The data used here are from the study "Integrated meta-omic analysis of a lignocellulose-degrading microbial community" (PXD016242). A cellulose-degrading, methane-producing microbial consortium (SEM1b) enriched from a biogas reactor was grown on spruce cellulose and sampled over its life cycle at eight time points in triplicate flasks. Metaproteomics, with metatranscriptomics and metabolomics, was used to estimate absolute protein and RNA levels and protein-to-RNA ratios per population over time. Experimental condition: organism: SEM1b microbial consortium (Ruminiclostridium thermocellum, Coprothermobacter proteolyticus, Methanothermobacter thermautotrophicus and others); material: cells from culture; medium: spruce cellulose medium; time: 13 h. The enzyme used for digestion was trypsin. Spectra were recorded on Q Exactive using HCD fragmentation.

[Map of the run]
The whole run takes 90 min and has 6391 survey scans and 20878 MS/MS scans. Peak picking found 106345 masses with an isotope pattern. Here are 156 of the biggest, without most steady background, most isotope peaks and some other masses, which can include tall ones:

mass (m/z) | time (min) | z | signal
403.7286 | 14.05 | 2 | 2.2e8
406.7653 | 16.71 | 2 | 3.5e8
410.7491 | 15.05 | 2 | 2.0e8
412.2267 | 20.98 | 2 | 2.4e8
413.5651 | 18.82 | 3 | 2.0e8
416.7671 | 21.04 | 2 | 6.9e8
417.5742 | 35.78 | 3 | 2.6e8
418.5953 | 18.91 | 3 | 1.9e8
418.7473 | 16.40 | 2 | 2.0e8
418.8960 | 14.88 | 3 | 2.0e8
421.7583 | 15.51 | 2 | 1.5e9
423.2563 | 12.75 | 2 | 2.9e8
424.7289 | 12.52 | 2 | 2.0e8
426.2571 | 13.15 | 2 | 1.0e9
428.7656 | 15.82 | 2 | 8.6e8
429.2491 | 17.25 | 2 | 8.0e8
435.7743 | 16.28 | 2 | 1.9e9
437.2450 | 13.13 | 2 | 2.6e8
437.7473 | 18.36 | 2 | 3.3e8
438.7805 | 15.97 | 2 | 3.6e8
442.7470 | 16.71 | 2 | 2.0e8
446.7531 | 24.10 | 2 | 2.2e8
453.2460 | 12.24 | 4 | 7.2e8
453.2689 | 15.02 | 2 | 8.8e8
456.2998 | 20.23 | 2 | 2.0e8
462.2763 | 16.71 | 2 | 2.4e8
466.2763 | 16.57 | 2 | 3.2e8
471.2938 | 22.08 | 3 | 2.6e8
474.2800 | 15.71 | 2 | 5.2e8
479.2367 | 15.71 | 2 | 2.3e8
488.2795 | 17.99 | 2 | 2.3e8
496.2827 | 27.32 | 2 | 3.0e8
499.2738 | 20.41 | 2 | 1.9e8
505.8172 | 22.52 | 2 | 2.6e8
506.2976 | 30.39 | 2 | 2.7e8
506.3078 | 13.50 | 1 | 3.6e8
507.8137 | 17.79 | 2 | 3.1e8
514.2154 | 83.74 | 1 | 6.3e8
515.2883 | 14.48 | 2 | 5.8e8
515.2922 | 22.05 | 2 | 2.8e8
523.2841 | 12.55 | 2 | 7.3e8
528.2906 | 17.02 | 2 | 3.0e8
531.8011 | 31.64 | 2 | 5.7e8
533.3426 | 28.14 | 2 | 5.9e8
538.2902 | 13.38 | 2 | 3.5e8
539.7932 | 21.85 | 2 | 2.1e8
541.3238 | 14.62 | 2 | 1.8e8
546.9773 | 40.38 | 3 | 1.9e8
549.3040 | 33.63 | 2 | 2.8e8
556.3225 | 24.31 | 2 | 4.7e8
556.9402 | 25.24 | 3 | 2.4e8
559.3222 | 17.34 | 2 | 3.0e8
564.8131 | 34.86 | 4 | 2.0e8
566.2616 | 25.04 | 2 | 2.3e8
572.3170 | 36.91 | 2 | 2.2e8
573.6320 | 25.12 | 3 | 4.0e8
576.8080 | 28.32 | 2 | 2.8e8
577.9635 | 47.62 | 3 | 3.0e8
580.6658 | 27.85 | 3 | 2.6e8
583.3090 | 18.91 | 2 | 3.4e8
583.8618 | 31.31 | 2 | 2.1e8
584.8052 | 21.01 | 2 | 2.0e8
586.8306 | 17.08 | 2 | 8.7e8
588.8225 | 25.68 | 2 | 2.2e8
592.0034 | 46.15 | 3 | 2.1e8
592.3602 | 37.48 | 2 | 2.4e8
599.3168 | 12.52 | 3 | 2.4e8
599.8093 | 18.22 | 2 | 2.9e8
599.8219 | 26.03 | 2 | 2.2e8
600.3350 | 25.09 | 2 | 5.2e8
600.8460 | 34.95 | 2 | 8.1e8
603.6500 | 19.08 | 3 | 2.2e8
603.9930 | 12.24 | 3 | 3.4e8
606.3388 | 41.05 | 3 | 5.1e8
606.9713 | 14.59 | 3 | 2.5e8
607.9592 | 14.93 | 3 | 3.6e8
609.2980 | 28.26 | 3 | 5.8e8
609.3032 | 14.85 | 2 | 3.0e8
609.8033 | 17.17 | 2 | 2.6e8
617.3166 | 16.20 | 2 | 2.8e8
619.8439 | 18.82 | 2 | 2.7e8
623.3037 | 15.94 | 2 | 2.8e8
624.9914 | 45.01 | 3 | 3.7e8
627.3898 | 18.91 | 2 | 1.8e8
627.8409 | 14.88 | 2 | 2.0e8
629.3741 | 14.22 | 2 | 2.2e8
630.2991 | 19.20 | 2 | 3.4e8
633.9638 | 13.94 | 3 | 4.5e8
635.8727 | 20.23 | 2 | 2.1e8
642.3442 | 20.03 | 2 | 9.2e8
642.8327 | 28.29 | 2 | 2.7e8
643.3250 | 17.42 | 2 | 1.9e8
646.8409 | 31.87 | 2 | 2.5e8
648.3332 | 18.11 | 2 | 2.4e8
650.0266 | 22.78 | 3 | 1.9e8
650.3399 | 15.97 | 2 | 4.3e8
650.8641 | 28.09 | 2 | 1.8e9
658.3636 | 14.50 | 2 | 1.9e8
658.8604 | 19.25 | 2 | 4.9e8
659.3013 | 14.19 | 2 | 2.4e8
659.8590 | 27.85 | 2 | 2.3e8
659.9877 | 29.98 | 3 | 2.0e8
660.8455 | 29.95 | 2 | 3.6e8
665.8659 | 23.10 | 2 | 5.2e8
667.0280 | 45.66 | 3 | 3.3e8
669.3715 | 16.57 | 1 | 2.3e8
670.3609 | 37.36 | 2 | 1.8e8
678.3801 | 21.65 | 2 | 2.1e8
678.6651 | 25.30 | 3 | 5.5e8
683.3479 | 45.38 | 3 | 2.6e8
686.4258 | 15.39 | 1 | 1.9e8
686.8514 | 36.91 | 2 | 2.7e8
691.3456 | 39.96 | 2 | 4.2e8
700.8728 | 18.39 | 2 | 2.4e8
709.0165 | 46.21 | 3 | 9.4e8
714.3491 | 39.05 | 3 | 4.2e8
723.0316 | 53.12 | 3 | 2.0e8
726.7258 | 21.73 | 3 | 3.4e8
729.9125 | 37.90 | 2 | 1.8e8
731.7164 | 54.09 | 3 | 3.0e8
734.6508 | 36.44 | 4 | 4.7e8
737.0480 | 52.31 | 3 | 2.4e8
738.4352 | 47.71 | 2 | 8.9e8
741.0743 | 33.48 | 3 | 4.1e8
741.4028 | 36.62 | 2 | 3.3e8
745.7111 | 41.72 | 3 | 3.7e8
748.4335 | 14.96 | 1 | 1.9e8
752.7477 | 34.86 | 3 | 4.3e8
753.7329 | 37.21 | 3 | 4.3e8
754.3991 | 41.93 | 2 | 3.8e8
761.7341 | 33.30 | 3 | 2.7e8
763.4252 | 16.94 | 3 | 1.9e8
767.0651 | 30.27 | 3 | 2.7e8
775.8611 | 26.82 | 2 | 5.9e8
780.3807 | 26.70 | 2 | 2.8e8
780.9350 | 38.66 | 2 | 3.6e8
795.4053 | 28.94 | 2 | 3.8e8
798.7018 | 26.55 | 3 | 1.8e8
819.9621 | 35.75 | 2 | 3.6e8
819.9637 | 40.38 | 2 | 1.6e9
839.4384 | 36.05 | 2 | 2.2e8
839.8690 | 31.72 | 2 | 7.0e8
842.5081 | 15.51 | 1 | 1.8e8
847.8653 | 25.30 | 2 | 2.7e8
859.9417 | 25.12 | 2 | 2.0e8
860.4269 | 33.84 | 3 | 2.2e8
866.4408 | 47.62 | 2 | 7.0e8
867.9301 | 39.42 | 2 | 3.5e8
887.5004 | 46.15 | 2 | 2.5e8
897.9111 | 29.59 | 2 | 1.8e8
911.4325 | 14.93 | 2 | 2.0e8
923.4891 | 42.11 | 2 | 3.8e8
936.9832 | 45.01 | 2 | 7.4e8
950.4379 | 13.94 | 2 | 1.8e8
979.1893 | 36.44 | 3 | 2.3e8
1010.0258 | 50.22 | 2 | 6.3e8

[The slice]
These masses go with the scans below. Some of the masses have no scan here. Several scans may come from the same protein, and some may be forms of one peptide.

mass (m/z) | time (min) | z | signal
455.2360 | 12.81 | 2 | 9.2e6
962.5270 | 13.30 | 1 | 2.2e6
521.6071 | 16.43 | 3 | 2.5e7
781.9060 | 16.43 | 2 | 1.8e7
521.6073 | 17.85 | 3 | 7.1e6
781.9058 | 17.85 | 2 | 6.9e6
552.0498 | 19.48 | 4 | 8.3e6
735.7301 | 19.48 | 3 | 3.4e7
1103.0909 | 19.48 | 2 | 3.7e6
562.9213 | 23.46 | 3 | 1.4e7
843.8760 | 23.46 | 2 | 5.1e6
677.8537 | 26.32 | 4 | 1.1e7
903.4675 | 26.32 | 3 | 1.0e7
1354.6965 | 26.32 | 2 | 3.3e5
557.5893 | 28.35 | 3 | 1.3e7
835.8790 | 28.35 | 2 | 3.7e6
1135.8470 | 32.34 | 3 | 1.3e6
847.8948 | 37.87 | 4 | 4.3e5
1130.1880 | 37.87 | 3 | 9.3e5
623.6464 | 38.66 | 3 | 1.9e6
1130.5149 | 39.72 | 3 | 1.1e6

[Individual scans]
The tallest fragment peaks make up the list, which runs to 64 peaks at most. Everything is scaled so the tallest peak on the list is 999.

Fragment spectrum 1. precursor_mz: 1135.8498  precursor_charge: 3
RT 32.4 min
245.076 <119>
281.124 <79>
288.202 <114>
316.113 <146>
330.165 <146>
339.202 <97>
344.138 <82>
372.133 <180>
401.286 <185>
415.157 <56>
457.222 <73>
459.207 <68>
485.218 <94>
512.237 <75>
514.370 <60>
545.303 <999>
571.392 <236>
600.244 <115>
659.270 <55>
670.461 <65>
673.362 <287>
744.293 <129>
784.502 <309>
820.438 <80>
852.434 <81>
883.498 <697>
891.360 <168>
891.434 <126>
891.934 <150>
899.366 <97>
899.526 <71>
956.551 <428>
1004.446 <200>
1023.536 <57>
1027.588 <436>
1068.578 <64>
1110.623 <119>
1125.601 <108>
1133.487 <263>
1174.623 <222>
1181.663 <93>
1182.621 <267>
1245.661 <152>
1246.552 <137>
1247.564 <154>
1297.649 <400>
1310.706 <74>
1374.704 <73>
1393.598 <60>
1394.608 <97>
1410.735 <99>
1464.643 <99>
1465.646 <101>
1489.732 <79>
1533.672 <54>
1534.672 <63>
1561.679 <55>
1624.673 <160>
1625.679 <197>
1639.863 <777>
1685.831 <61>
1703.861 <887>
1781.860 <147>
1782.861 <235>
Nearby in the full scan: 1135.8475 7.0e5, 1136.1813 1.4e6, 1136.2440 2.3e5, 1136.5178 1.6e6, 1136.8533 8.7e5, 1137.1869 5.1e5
Peak identities:
mz,ion
545.303,y5
673.362,y6 +Q
883.498,y8 +PI
1068.578,y10 +GQ
1125.601,y11 +G
1182.621,y12 +G
1297.649,y13 +N[Deamidated]
1410.735,y14 +I
1781.860,y18
891.434,y18²⁺
744.293,b7
891.360,b8 +F
1004.446,b9 +I
1133.487,b10 +E
1393.598,b12 +IM[Oxidation]
1464.643,b13 +A
1624.673,b14 +C[Carbamidomethyl]
316.113,internal-EAD
339.202,internal-QPI
372.133,internal-C[Carbamidomethyl]PGG
485.218,internal-PGGC[Carbamidomethyl]I
600.244,internal-PGGC[Carbamidomethyl]IN[Deamidated]
891.934,y18²⁺+i
1394.608,b12+i
1465.646,b13+i
1625.679,b14+i
1782.861,y18+i
Proposed sequence: AGEADYHFIEIM[Oxidation]AC[Carbamidomethyl]PGGC[Carbamidomethyl]IN[Deamidated]GGGQPIQPSSVR 99%

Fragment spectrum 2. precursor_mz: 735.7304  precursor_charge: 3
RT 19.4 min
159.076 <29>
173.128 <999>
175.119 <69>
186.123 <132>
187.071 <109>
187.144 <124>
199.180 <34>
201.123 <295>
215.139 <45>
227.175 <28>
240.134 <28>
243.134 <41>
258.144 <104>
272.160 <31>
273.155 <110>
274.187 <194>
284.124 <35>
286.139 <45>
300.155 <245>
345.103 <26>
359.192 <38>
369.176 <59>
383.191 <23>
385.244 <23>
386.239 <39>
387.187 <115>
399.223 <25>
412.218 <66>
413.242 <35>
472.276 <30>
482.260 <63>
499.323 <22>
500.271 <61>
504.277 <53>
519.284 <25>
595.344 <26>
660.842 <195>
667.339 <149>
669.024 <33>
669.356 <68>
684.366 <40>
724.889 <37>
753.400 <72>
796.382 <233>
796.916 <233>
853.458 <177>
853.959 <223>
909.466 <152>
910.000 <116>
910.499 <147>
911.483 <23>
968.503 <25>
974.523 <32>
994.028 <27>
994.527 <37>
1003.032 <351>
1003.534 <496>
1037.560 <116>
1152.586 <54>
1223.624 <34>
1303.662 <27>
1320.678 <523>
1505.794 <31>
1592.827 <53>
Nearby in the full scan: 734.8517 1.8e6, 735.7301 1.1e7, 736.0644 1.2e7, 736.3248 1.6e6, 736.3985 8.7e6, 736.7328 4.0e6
Peak identities:
mz,ion
175.119,y1 +R
274.187,y2 +V
504.277,y4 +TE
667.339,y5 +Y
796.382,y6 +E
909.466,y7 +I
1037.560,y8 +K
519.284,y8²⁺
1152.586,y9 +D
1223.624,y10 +A
1320.678,y11 +P
660.842,y11²⁺
724.889,y12²⁺ +K
1505.794,y13 +G
753.400,y13²⁺
1592.827,y14 +S
796.916,y14²⁺
853.458,y15²⁺ +L
910.000,y16²⁺ +L
974.523,y17²⁺ +E
1003.032,y18²⁺ +G
669.024,y18³⁺
201.123,b2 +TV
258.144,b3 +G
387.187,b4 +E
500.271,b5 +L
1303.662,y11-NH3
994.028,y18-H2O²⁺
994.527,y18-NH3²⁺
240.134,b3-H2O
369.176,b4-H2O
482.260,b5-H2O
595.344,b6-H2O
173.128,a2
359.192,a4
472.276,a5
159.076,internal-GE-CO
186.123,internal-GK
187.071,internal-GE
199.180,internal-LL-CO
215.139,internal-EL-CO
227.175,internal-LL
243.134,internal-EL
273.155,internal-SGK
284.124,internal-PAD
286.139,internal-VGE
300.155,internal-GEL
386.239,internal-LSGK
399.223,internal-VGEL
412.218,internal-KPAD
413.242,internal-GELL
669.356,y18³⁺+i
853.959,y15²⁺+i
910.499,y16²⁺+i
1003.534,y18²⁺+i
Proposed sequence: TVGELLSGKPADKIEYTEVR 99%

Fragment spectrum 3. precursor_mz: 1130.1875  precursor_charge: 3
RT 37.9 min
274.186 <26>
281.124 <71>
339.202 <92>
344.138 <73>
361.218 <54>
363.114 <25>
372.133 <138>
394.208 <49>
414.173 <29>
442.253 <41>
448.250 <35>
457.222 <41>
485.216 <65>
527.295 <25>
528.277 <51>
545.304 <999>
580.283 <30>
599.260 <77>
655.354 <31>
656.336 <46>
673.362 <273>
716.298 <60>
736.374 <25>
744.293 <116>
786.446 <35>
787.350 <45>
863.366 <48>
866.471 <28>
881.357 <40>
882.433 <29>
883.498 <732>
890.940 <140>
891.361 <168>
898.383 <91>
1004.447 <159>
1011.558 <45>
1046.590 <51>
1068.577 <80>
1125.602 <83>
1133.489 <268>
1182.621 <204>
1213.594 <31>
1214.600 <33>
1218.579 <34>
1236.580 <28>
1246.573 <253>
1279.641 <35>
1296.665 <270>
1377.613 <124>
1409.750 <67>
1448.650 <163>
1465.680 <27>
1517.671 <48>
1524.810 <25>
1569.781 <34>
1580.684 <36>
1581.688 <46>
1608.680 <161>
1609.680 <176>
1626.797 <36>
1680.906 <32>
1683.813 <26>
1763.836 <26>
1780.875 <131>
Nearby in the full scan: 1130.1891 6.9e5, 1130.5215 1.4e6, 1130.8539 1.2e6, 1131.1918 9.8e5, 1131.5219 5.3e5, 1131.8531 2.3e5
Compared with scan 1, this peptide measures about 16.99 Da lighter. The peaks in common include scan 1's b9, b10, y5, y6, y8, y10, y11 and y12.
Peak identities:
mz,ion
274.186,y2 +VR
361.218,y3 +S
448.250,y4 +S
545.304,y5 +P
673.362,y6 +Q
786.446,y7 +I
883.498,y8 +P
442.253,y8²⁺
1011.558,y9 +Q
1068.577,y10 +G
1125.602,y11 +G
1182.621,y12 +G
1296.665,y13 +N
1409.750,y14 +I
1569.781,y15 +C[Carbamidomethyl]
1626.797,y16 +G
1683.813,y17 +G
1780.875,y18 +P
890.940,y18²⁺
744.293,b7
891.361,b8 +F
1004.447,b9 +I
1133.489,b10 +E
1246.573,b11 +I
1377.613,b12 +M
1448.650,b13 +A
1608.680,b14 +C[Carbamidomethyl]
527.295,y5-H2O
528.277,y5-NH3
655.354,y6-H2O
656.336,y6-NH3
866.471,y8-NH3
1279.641,y13-NH3
1763.836,y18-NH3
882.433,y18-NH3²⁺
716.298,a7
863.366,a8
1218.579,a11
1580.684,a14
339.202,internal-QPI
363.114,internal-MAC[Carbamidomethyl]
372.133,internal-C[Carbamidomethyl]PGG
485.216,internal-PGGC[Carbamidomethyl]I
599.260,internal-PGGC[Carbamidomethyl]IN
1581.688,a14+i
1609.680,b14+i
Proposed sequence: AGEADYHFIEIMAC[Carbamidomethyl]PGGC[Carbamidomethyl]INGGGQPIQPSSVR 99%

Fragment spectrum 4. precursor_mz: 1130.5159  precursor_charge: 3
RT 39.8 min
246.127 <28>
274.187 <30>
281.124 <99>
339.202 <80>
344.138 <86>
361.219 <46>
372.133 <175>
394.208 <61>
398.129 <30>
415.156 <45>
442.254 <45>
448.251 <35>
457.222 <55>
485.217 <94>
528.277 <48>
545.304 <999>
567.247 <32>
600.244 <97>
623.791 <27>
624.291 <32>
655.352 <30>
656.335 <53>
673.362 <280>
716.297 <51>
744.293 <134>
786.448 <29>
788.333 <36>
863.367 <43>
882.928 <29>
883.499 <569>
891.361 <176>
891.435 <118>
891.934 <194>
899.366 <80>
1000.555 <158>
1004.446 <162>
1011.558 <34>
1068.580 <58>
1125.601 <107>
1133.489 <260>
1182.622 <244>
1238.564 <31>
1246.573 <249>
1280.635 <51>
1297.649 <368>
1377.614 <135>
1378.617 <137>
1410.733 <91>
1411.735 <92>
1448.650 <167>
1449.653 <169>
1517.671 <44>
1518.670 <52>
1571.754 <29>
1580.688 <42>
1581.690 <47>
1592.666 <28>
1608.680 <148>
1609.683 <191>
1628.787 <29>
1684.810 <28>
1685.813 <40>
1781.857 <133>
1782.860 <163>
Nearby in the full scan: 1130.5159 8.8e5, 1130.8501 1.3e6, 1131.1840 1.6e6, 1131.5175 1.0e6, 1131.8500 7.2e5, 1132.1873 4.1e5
Against scan 3, this peptide measures about 0.99 Da heavier. Recurring here: scan 3's y6, y7, y8, y8²⁺, y9, y10, y11 and y12. Moved by the same mass, divided by the ion's charge: scan 3's y13 to 1297.649, y14 to 1410.733, y17 to 1684.810, y18 to 1781.857, y18²⁺ to 891.435.
Peak identities:
mz,ion
274.187,y2 +VR
361.219,y3 +S
448.251,y4 +S
545.304,y5 +P
673.362,y6 +Q
786.448,y7 +I
883.499,y8 +P
442.254,y8²⁺
1011.558,y9 +Q
1068.580,y10 +G
1125.601,y11 +G
1182.622,y12 +G
1297.649,y13 +N[Deamidated]
1410.733,y14 +I
1684.810,y17 +GGC[Carbamidomethyl]
1781.857,y18 +P
891.435,y18²⁺
744.293,b7
891.361,b8 +F
1004.446,b9 +I
1133.489,b10 +E
567.247,b10²⁺
1246.573,b11 +I
623.791,b11²⁺
1377.614,b12 +M
1448.650,b13 +A
1608.680,b14 +C[Carbamidomethyl]
528.277,y5-NH3
655.352,y6-H2O
656.335,y6-NH3
882.928,y18-NH3²⁺
716.297,a7
863.367,a8
1580.688,a14
339.202,internal-QPI
372.133,internal-C[Carbamidomethyl]PGG
485.217,internal-PGGC[Carbamidomethyl]I
600.244,internal-PGGC[Carbamidomethyl]IN[Deamidated]
624.291,b11²⁺+i
891.934,y18²⁺+i
1378.617,b12+i
1411.735,y14+i
1449.653,b13+i
1581.690,a14+i
1609.683,b14+i
1685.813,y17+i
1782.860,y18+i
Proposed sequence: AGEADYHFIEIMAC[Carbamidomethyl]PGGC[Carbamidomethyl]IN[Deamidated]GGGQPIQPSSVR 99%

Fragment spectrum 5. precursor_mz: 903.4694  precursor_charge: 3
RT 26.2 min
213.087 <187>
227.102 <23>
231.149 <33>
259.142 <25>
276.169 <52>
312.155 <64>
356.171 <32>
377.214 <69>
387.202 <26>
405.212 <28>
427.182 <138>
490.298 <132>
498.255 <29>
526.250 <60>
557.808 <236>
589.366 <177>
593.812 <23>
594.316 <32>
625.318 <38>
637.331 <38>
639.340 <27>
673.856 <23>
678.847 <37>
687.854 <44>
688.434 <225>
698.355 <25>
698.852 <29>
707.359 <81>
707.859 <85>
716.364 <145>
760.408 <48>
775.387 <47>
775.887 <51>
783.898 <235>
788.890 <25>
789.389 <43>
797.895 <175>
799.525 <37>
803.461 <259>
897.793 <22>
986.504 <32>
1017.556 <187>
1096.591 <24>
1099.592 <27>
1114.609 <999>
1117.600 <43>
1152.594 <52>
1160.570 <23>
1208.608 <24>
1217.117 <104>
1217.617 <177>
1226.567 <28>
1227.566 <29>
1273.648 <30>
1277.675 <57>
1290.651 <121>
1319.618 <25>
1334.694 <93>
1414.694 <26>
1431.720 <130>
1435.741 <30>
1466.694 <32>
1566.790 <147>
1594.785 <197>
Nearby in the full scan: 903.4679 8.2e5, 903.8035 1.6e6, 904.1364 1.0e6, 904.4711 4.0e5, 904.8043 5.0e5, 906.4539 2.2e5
Peak identities:
mz,ion
377.214,y3 +TTR
490.298,y4 +L
589.366,y5 +V
688.434,y6 +V
803.461,y7 +D
1017.556,y9 +DV
1114.609,y10 +P
557.808,y10²⁺
1277.675,y11 +Y
639.340,y11²⁺
1334.694,y12 +G
1435.741,y13 +T
1152.594,y21²⁺
1290.651,y23²⁺ +FE
276.169,b2 +KF
405.212,b3 +E
760.408,b6 +AQR
986.504,b8 +PE
1099.592,b9 +L
593.812,b10²⁺ +S
1273.648,b11 +S
637.331,b11²⁺
687.854,b12²⁺ +T
1431.720,b13 +G
716.364,b13²⁺
1594.785,b14 +Y
797.895,b14²⁺
1217.117,b22²⁺
1096.591,y10-H2O
259.142,b2-NH3
387.202,b3-H2O
678.847,b12-H2O²⁺
1414.694,b13-NH3
707.359,b13-H2O²⁺
788.890,b14-H2O²⁺
789.389,b14-NH3²⁺
1208.608,b22-NH3²⁺
1566.790,a14
897.793,p-NH3³⁺
213.087,internal-PD
227.102,internal-PE
312.155,internal-PDV
427.182,internal-PDVD
526.250,internal-PDVDV
625.318,internal-PDVDVV
594.316,b10²⁺+i
707.859,b13-H2O²⁺+i
1217.617,b22²⁺+i
Proposed sequence: KFEAQRPELSSTGYPDVDVVLTTR 99%

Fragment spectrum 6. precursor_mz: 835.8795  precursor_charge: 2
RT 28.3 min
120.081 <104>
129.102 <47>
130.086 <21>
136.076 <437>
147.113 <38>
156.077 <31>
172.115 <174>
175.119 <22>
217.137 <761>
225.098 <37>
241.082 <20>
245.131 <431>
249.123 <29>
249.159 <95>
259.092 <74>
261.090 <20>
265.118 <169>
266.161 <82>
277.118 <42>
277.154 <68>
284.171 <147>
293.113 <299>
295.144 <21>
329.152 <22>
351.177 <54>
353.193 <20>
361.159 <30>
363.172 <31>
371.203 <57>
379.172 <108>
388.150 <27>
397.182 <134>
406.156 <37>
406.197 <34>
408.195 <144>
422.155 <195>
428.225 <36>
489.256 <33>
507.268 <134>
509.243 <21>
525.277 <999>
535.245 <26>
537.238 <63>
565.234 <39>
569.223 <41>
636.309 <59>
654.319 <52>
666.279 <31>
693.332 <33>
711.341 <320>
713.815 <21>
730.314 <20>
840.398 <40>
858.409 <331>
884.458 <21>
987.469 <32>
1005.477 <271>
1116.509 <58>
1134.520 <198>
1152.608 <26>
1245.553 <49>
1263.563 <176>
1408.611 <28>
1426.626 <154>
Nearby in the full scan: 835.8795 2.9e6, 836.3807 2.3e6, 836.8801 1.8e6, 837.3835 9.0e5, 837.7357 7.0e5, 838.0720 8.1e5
Peak identities:
mz,ion
147.113,y1 +K
284.171,y2 +H
371.203,y3 +S
428.225,y4 +G
525.277,y5 +P
654.319,y6 +E
711.341,y7 +G
858.409,y8 +F
1005.477,y9 +F
1134.520,y10 +E
1263.563,y11 +E
1426.626,y12 +Y
713.815,y12²⁺
245.131,b2 +ML
408.195,b3 +Y
537.238,b4 +E
666.279,b5 +E
129.102,y1-H2O
130.086,y1-NH3
266.161,y2-H2O
353.193,y3-H2O
507.268,y5-H2O
636.309,y6-H2O
693.332,y7-H2O
840.398,y8-H2O
987.469,y9-H2O
1116.509,y10-H2O
1245.553,y11-H2O
1408.611,y12-H2O
217.137,a2
509.243,a4
225.098,internal-SH
241.082,internal-EE-H2O
249.123,internal-EF-CO
249.159,internal-LY-CO
259.092,internal-EE
265.118,internal-YE-CO
277.118,internal-EF
277.154,internal-LY
293.113,internal-YE
295.144,internal-FF
379.172,internal-PGSH
406.197,internal-LYE
422.155,internal-YEE
569.223,internal-YEEF
120.081,F immonium
136.076,Y immonium
Proposed sequence: MLYEEFFGEPGSHK 99%

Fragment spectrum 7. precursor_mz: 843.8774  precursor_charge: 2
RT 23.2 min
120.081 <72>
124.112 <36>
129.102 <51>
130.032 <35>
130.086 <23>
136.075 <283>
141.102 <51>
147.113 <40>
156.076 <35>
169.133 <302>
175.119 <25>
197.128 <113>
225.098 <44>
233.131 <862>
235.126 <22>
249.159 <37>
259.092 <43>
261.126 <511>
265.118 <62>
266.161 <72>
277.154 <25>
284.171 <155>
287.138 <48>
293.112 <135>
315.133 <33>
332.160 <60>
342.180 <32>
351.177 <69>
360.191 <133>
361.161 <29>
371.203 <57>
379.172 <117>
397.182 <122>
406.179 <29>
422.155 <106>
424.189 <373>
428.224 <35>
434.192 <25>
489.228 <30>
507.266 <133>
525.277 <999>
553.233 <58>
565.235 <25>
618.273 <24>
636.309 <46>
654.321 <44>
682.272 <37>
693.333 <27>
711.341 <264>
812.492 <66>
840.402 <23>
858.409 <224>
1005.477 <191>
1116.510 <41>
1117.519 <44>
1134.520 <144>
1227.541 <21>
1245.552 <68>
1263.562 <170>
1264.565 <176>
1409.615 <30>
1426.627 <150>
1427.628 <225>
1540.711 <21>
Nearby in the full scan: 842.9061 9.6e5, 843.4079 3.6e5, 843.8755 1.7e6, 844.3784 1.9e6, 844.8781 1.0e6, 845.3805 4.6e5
Relative to scan 6, this peptide measures about 16.00 Da heavier. Recurring here: scan 6's y5, y6, y7, y8, y9, y10, y11 and y12. Shifted by that mass: scan 6's b2 to 261.126, b3 to 424.189, b4 to 553.233, b5 to 682.272.
Peak identities:
mz,ion
147.113,y1 +K
284.171,y2 +H
371.203,y3 +S
428.224,y4 +G
525.277,y5 +P
654.321,y6 +E
711.341,y7 +G
858.409,y8 +F
1005.477,y9 +F
1134.520,y10 +E
1263.562,y11 +E
1426.627,y12 +Y
261.126,b2 +M[Oxidation]L
424.189,b3 +Y
553.233,b4 +E
682.272,b5 +E
129.102,y1-H2O
130.086,y1-NH3
266.161,y2-H2O
507.266,y5-H2O
636.309,y6-H2O
693.333,y7-H2O
840.402,y8-H2O
1116.510,y10-H2O
1245.552,y11-H2O
197.128,b2-CH4SO
360.191,b3-CH4SO
406.179,b3-H2O
618.273,b5-CH4SO
233.131,a2
225.098,internal-SH
249.159,internal-LY-CO
259.092,internal-EE
265.118,internal-YE-CO
277.154,internal-LY
293.112,internal-YE
379.172,internal-PGSH
422.155,internal-YEE
120.081,F immonium
136.075,Y immonium
1117.519,y10-H2O+i
1264.565,y11+i
1427.628,y12+i
Proposed sequence: M[Oxidation]LYEEFFGEPGSHK 99%

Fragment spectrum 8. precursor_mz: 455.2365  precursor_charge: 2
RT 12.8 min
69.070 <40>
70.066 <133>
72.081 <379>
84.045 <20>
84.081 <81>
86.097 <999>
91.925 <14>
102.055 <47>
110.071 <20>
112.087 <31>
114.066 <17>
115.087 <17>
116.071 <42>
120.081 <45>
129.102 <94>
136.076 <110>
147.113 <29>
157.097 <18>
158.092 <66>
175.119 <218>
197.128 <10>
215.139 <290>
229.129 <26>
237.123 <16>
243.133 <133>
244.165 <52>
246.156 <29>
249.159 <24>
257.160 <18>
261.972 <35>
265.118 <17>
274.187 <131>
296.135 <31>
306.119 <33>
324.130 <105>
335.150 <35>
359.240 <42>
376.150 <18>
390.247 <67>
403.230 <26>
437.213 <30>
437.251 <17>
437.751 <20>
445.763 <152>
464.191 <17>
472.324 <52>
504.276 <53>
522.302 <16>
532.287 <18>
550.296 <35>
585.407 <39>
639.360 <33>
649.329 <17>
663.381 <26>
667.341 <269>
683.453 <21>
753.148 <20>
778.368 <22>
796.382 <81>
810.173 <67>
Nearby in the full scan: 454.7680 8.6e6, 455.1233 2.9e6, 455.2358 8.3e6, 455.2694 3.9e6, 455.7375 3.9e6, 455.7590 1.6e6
Relative to scan 2, this peptide measures about 1295.71 Da lighter. Recurring here: scan 2's y1, y2, y4, y5 and y6.
Peak identities:
mz,ion
175.119,y1 +R
274.187,y2 +V
403.230,y3 +E
504.276,y4 +T
667.341,y5 +Y
796.382,y6 +E
243.133,b2 +IE
158.092,y1-NH3
257.160,y2-NH3
649.329,y5-H2O
778.368,y6-H2O
215.139,a2
237.123,internal-YT-CO
265.118,internal-YT
72.081,V immonium
84.045,E-H2O immonium
86.097,L/I immonium
102.055,E immonium
112.087,R-NH3 immonium
136.076,Y immonium
Proposed sequence: IEYTEVR 99%

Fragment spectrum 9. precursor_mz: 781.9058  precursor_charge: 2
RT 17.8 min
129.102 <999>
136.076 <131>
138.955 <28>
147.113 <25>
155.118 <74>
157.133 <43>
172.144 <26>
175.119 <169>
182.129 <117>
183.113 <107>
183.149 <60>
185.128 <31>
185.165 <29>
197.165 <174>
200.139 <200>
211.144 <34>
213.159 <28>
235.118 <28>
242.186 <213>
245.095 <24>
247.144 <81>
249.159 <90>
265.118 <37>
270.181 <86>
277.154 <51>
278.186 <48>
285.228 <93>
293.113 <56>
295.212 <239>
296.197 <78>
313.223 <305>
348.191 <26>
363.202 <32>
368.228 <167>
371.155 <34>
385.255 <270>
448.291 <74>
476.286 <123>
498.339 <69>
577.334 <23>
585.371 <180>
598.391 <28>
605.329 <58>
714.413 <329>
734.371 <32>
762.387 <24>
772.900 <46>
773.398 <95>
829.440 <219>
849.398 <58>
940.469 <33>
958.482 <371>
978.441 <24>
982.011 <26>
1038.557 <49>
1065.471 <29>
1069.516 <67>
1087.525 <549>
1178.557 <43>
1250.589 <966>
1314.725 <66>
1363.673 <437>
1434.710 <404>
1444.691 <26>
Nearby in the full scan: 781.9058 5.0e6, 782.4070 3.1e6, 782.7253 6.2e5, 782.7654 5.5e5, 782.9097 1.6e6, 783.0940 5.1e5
Peak identities:
mz,ion
175.119,y1 +R
385.255,y3 +PI
498.339,y4 +L
585.371,y5 +S
714.413,y6 +E
829.440,y7 +D
958.482,y8 +E
1087.525,y9 +E
1250.589,y10 +Y
1363.673,y11 +I
1434.710,y12 +A
200.139,b2 +KA
313.223,b3 +I
476.286,b4 +Y
605.329,b5 +E
734.371,b6 +E
849.398,b7 +D
978.441,b8 +E
1065.471,b9 +S
1178.557,b10 +L
368.228,y3-NH3
940.469,y8-H2O
1069.516,y9-H2O
182.129,b2-H2O
183.113,b2-NH3
295.212,b3-H2O
296.197,b3-NH3
172.144,a2
285.228,a3
448.291,a4
577.334,a5
772.900,p-H2O²⁺
773.398,p-NH3²⁺
157.133,internal-AI-CO
183.149,internal-LP-CO
185.128,internal-AI
211.144,internal-LP
249.159,internal-IY-CO
265.118,internal-YE-CO
277.154,internal-IY
293.113,internal-YE
348.191,internal-AIY
136.076,Y immonium
Proposed sequence: KAIYEEDESLPIR 99%

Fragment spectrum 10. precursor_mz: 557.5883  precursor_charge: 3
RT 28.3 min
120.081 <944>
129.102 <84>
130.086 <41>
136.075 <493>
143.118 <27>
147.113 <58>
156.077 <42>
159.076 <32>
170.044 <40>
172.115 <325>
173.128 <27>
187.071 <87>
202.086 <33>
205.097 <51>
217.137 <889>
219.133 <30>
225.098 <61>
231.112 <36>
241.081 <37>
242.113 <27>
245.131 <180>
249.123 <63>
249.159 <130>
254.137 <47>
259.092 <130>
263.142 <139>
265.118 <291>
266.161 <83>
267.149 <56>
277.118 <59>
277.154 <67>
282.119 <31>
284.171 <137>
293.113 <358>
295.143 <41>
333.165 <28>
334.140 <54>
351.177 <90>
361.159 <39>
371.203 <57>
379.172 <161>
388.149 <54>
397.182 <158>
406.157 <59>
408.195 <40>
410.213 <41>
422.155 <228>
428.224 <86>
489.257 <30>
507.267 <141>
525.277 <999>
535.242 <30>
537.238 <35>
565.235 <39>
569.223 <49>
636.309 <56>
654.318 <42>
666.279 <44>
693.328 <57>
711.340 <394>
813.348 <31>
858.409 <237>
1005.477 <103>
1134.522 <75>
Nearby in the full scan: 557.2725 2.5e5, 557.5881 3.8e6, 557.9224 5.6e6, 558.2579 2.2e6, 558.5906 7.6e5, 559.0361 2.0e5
The same neutral mass as scan 6, at another charge and at about the same time. The peaks in common include scan 6's y3, y4, y5, y6, y7, y8, y9 and y10.
Peak identities:
mz,ion
147.113,y1 +K
284.171,y2 +H
371.203,y3 +S
428.224,y4 +G
525.277,y5 +P
263.142,y5²⁺
654.318,y6 +E
711.340,y7 +G
858.409,y8 +F
1005.477,y9 +F
1134.522,y10 +E
245.131,b2 +ML
408.195,b3 +Y
537.238,b4 +E
666.279,b5 +E
813.348,b6 +F
129.102,y1-H2O
130.086,y1-NH3
266.161,y2-H2O
410.213,y4-H2O
507.267,y5-H2O
254.137,y5-H2O²⁺
636.309,y6-H2O
693.328,y7-H2O
217.137,a2
159.076,internal-GE-CO
187.071,internal-GE
205.097,internal-FG
225.098,internal-SH
241.081,internal-EE-H2O
242.113,internal-PGS
249.123,internal-EF-CO
249.159,internal-LY-CO
259.092,internal-EE
265.118,internal-YE-CO
267.149,internal-FF-CO
277.118,internal-EF
277.154,internal-LY
282.119,internal-GSH
293.113,internal-YE
295.143,internal-FF
334.140,internal-FGE
379.172,internal-PGSH
388.149,internal-EEF-H2O
406.157,internal-EEF
422.155,internal-YEE
535.242,internal-LYEE
569.223,internal-YEEF
120.081,F immonium
136.075,Y immonium
Proposed sequence: MLYEEFFGEPGSHK 99%

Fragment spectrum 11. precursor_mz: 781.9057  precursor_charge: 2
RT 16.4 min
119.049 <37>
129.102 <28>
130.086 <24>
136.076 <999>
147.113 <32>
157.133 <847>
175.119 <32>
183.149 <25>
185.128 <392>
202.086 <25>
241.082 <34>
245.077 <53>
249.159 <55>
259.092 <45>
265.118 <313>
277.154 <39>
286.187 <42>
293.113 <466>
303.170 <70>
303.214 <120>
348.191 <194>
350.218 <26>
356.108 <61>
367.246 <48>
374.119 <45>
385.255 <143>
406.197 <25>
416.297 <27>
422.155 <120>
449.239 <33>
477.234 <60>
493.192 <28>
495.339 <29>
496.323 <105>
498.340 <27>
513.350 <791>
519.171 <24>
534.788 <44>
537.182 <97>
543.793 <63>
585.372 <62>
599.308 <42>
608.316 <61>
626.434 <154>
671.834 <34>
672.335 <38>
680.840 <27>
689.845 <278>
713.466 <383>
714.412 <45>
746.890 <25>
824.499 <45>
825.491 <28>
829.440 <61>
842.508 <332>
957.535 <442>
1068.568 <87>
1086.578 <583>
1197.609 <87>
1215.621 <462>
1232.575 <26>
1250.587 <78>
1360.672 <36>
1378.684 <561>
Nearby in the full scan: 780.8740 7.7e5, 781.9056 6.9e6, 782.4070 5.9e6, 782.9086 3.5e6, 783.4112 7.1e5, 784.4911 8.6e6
Peak identities:
mz,ion
147.113,y1 +K
303.214,y2 +R
416.297,y3 +I
513.350,y4 +P
626.434,y5 +L
713.466,y6 +S
842.508,y7 +E
957.535,y8 +D
1086.578,y9 +E
543.793,y9²⁺
1215.621,y10 +E
608.316,y10²⁺
1378.684,y11 +Y
689.845,y11²⁺
185.128,b2 +AI
348.191,b3 +Y
477.234,b4 +E
129.102,y1-H2O
130.086,y1-NH3
286.187,y2-NH3
495.339,y4-H2O
496.323,y4-NH3
824.499,y7-H2O
1068.568,y9-H2O
534.788,y9-H2O²⁺
1197.609,y10-H2O
599.308,y10-H2O²⁺
1360.672,y11-H2O
680.840,y11-H2O²⁺
157.133,a2
449.239,a4
241.082,internal-EE-H2O
245.077,internal-ED
249.159,internal-IY-CO
259.092,internal-EE
265.118,internal-YE-CO
277.154,internal-IY
293.113,internal-YE
356.108,internal-EED-H2O
367.246,internal-PIR
374.119,internal-EED
406.197,internal-IYE
422.155,internal-YEE
537.182,internal-YEED
136.076,Y immonium
Proposed sequence: AIYEEDESLPIRK 99%

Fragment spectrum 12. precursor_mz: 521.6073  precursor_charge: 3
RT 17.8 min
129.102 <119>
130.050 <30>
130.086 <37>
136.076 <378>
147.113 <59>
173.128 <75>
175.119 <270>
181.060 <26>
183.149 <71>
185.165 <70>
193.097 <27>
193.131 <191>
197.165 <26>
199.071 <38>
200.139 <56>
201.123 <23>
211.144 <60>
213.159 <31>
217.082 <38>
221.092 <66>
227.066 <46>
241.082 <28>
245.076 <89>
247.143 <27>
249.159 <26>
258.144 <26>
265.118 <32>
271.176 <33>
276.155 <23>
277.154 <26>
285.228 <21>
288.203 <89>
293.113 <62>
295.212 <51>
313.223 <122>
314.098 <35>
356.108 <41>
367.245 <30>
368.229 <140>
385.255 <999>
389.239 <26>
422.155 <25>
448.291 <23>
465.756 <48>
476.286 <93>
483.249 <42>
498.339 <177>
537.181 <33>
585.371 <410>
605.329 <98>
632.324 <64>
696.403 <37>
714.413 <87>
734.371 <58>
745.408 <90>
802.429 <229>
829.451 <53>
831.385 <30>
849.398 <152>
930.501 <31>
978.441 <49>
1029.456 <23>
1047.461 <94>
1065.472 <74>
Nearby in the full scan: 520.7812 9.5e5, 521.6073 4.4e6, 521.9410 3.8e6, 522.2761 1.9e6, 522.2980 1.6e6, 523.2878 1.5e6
The same neutral mass as scan 9, in a different charge state and at about the same time. Recurring here: scan 9's b7, b8, b9, y1, y3, y4, y5 and y6.
Peak identities:
mz,ion
175.119,y1 +R
288.203,y2 +I
385.255,y3 +P
193.131,y3²⁺
498.339,y4 +L
585.371,y5 +S
714.413,y6 +E
200.139,b2 +KA
313.223,b3 +I
476.286,b4 +Y
605.329,b5 +E
734.371,b6 +E
849.398,b7 +D
978.441,b8 +E
1065.472,b9 +S
271.176,y2-NH3
367.245,y3-H2O
368.229,y3-NH3
696.403,y6-H2O
295.212,b3-H2O
831.385,b7-H2O
1047.461,b9-H2O
285.228,a3
448.291,a4
173.128,internal-SL-CO
183.149,internal-LP-CO
199.071,internal-ES-H2O
201.123,internal-SL
211.144,internal-LP
217.082,internal-ES
227.066,internal-ED-H2O
245.076,internal-ED
249.159,internal-IY-CO
265.118,internal-YE-CO
277.154,internal-IY
293.113,internal-YE
422.155,internal-YEE
537.181,internal-YEED
136.076,Y immonium
Proposed sequence: KAIYEEDESLPIR 99%

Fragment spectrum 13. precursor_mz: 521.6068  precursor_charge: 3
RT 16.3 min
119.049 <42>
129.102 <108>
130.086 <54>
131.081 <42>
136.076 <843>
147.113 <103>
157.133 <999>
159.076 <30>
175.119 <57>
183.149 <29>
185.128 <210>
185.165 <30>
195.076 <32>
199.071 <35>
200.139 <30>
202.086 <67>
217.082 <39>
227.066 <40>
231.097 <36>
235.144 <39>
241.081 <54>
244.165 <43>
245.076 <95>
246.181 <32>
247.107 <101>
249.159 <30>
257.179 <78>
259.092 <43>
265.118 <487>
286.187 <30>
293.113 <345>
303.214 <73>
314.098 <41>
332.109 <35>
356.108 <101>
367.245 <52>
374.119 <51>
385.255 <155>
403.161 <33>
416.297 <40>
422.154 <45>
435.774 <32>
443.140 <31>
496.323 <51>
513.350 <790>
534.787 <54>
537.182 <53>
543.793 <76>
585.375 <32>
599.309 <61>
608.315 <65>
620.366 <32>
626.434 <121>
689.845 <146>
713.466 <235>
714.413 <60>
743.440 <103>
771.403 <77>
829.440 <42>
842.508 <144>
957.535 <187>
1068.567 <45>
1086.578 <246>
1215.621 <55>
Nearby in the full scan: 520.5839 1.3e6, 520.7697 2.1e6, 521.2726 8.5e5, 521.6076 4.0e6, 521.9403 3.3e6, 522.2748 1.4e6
The same neutral mass as scan 11, at another charge and at about the same time. Shared peaks include that scan's y6, y7, y8, y9, y9²⁺, y10, y10²⁺ and y11²⁺.
Peak identities:
mz,ion
147.113,y1 +K
303.214,y2 +R
416.297,y3 +I
513.350,y4 +P
257.179,y4²⁺
626.434,y5 +L
713.466,y6 +S
842.508,y7 +E
957.535,y8 +D
1086.578,y9 +E
543.793,y9²⁺
1215.621,y10 +E
608.315,y10²⁺
689.845,y11²⁺ +Y
185.128,b2 +AI
129.102,y1-H2O
130.086,y1-NH3
286.187,y2-NH3
200.139,y3-NH3²⁺
496.323,y4-NH3
1068.567,y9-H2O
534.787,y9-H2O²⁺
599.309,y10-H2O²⁺
157.133,a2
199.071,internal-ES-H2O
217.082,internal-ES
227.066,internal-ED-H2O
231.097,internal-EE-CO
241.081,internal-EE-H2O
245.076,internal-ED
259.092,internal-EE
265.118,internal-YE-CO
293.113,internal-YE
314.098,internal-DES-H2O
332.109,internal-DES
356.108,internal-EED-H2O
367.245,internal-PIR
374.119,internal-EED
422.154,internal-YEE
537.182,internal-YEED
136.076,Y immonium
Proposed sequence: AIYEEDESLPIRK 99%

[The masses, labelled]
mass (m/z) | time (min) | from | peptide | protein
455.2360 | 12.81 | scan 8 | IEYTEVR | Hydrogenase, Fe-only (A3DCA1)
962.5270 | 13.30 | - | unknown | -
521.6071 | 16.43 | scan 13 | AIYEEDESLPIRK | Hydrogenase, Fe-only (A3DCA1)
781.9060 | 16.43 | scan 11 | AIYEEDESLPIRK | Hydrogenase, Fe-only (A3DCA1)
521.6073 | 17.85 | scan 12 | KAIYEEDESLPIR | Hydrogenase, Fe-only (A3DCA1)
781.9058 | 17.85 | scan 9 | KAIYEEDESLPIR | Hydrogenase, Fe-only (A3DCA1)
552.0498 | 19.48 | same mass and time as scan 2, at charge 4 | TVGELLSGKPADKIEYTEVR | Hydrogenase, Fe-only (A3DCA1)
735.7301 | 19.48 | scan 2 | TVGELLSGKPADKIEYTEVR | Hydrogenase, Fe-only (A3DCA1)
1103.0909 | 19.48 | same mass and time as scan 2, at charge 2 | TVGELLSGKPADKIEYTEVR | Hydrogenase, Fe-only (A3DCA1)
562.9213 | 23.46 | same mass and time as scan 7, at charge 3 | M[Oxidation]LYEEFFGEPGSHK | Hydrogenase, Fe-only (A3DCA1)
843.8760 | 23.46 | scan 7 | M[Oxidation]LYEEFFGEPGSHK | Hydrogenase, Fe-only (A3DCA1)
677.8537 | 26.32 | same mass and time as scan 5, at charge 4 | KFEAQRPELSSTGYPDVDVVLTTR | Hydrogenase, Fe-only (A3DCA1)
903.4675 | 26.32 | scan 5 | KFEAQRPELSSTGYPDVDVVLTTR | Hydrogenase, Fe-only (A3DCA1)
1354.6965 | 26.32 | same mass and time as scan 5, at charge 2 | KFEAQRPELSSTGYPDVDVVLTTR | Hydrogenase, Fe-only (A3DCA1)
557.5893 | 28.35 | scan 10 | MLYEEFFGEPGSHK | Hydrogenase, Fe-only (A3DCA1)
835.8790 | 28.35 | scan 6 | MLYEEFFGEPGSHK | Hydrogenase, Fe-only (A3DCA1)
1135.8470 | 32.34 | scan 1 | AGEADYHFIEIM[Oxidation]AC[Carbamidomethyl]PGGC[Carbamidomethyl]IN[Deamidated]GGGQPIQPSSVR | Hydrogenase, Fe-only (A3DCA1)
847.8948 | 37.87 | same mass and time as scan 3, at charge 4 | AGEADYHFIEIMAC[Carbamidomethyl]PGGC[Carbamidomethyl]INGGGQPIQPSSVR | Hydrogenase, Fe-only (A3DCA1)
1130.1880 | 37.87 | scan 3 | AGEADYHFIEIMAC[Carbamidomethyl]PGGC[Carbamidomethyl]INGGGQPIQPSSVR | Hydrogenase, Fe-only (A3DCA1)
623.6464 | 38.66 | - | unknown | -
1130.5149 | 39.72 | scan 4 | AGEADYHFIEIMAC[Carbamidomethyl]PGGC[Carbamidomethyl]IN[Deamidated]GGGQPIQPSSVR | Hydrogenase, Fe-only (A3DCA1)

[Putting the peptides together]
- Scans 1, 2, 3, 4, 5, 6, 7, 8, 9, 10, 11, 12 and 13: 7 peptides of Hydrogenase, Fe-only (Cthe_0342, A3DCA1, Acetivibrio thermocellus). These scans cover residues 360-383, 431-450, 487-518, 529-542 and 551-564 of its 582 residues.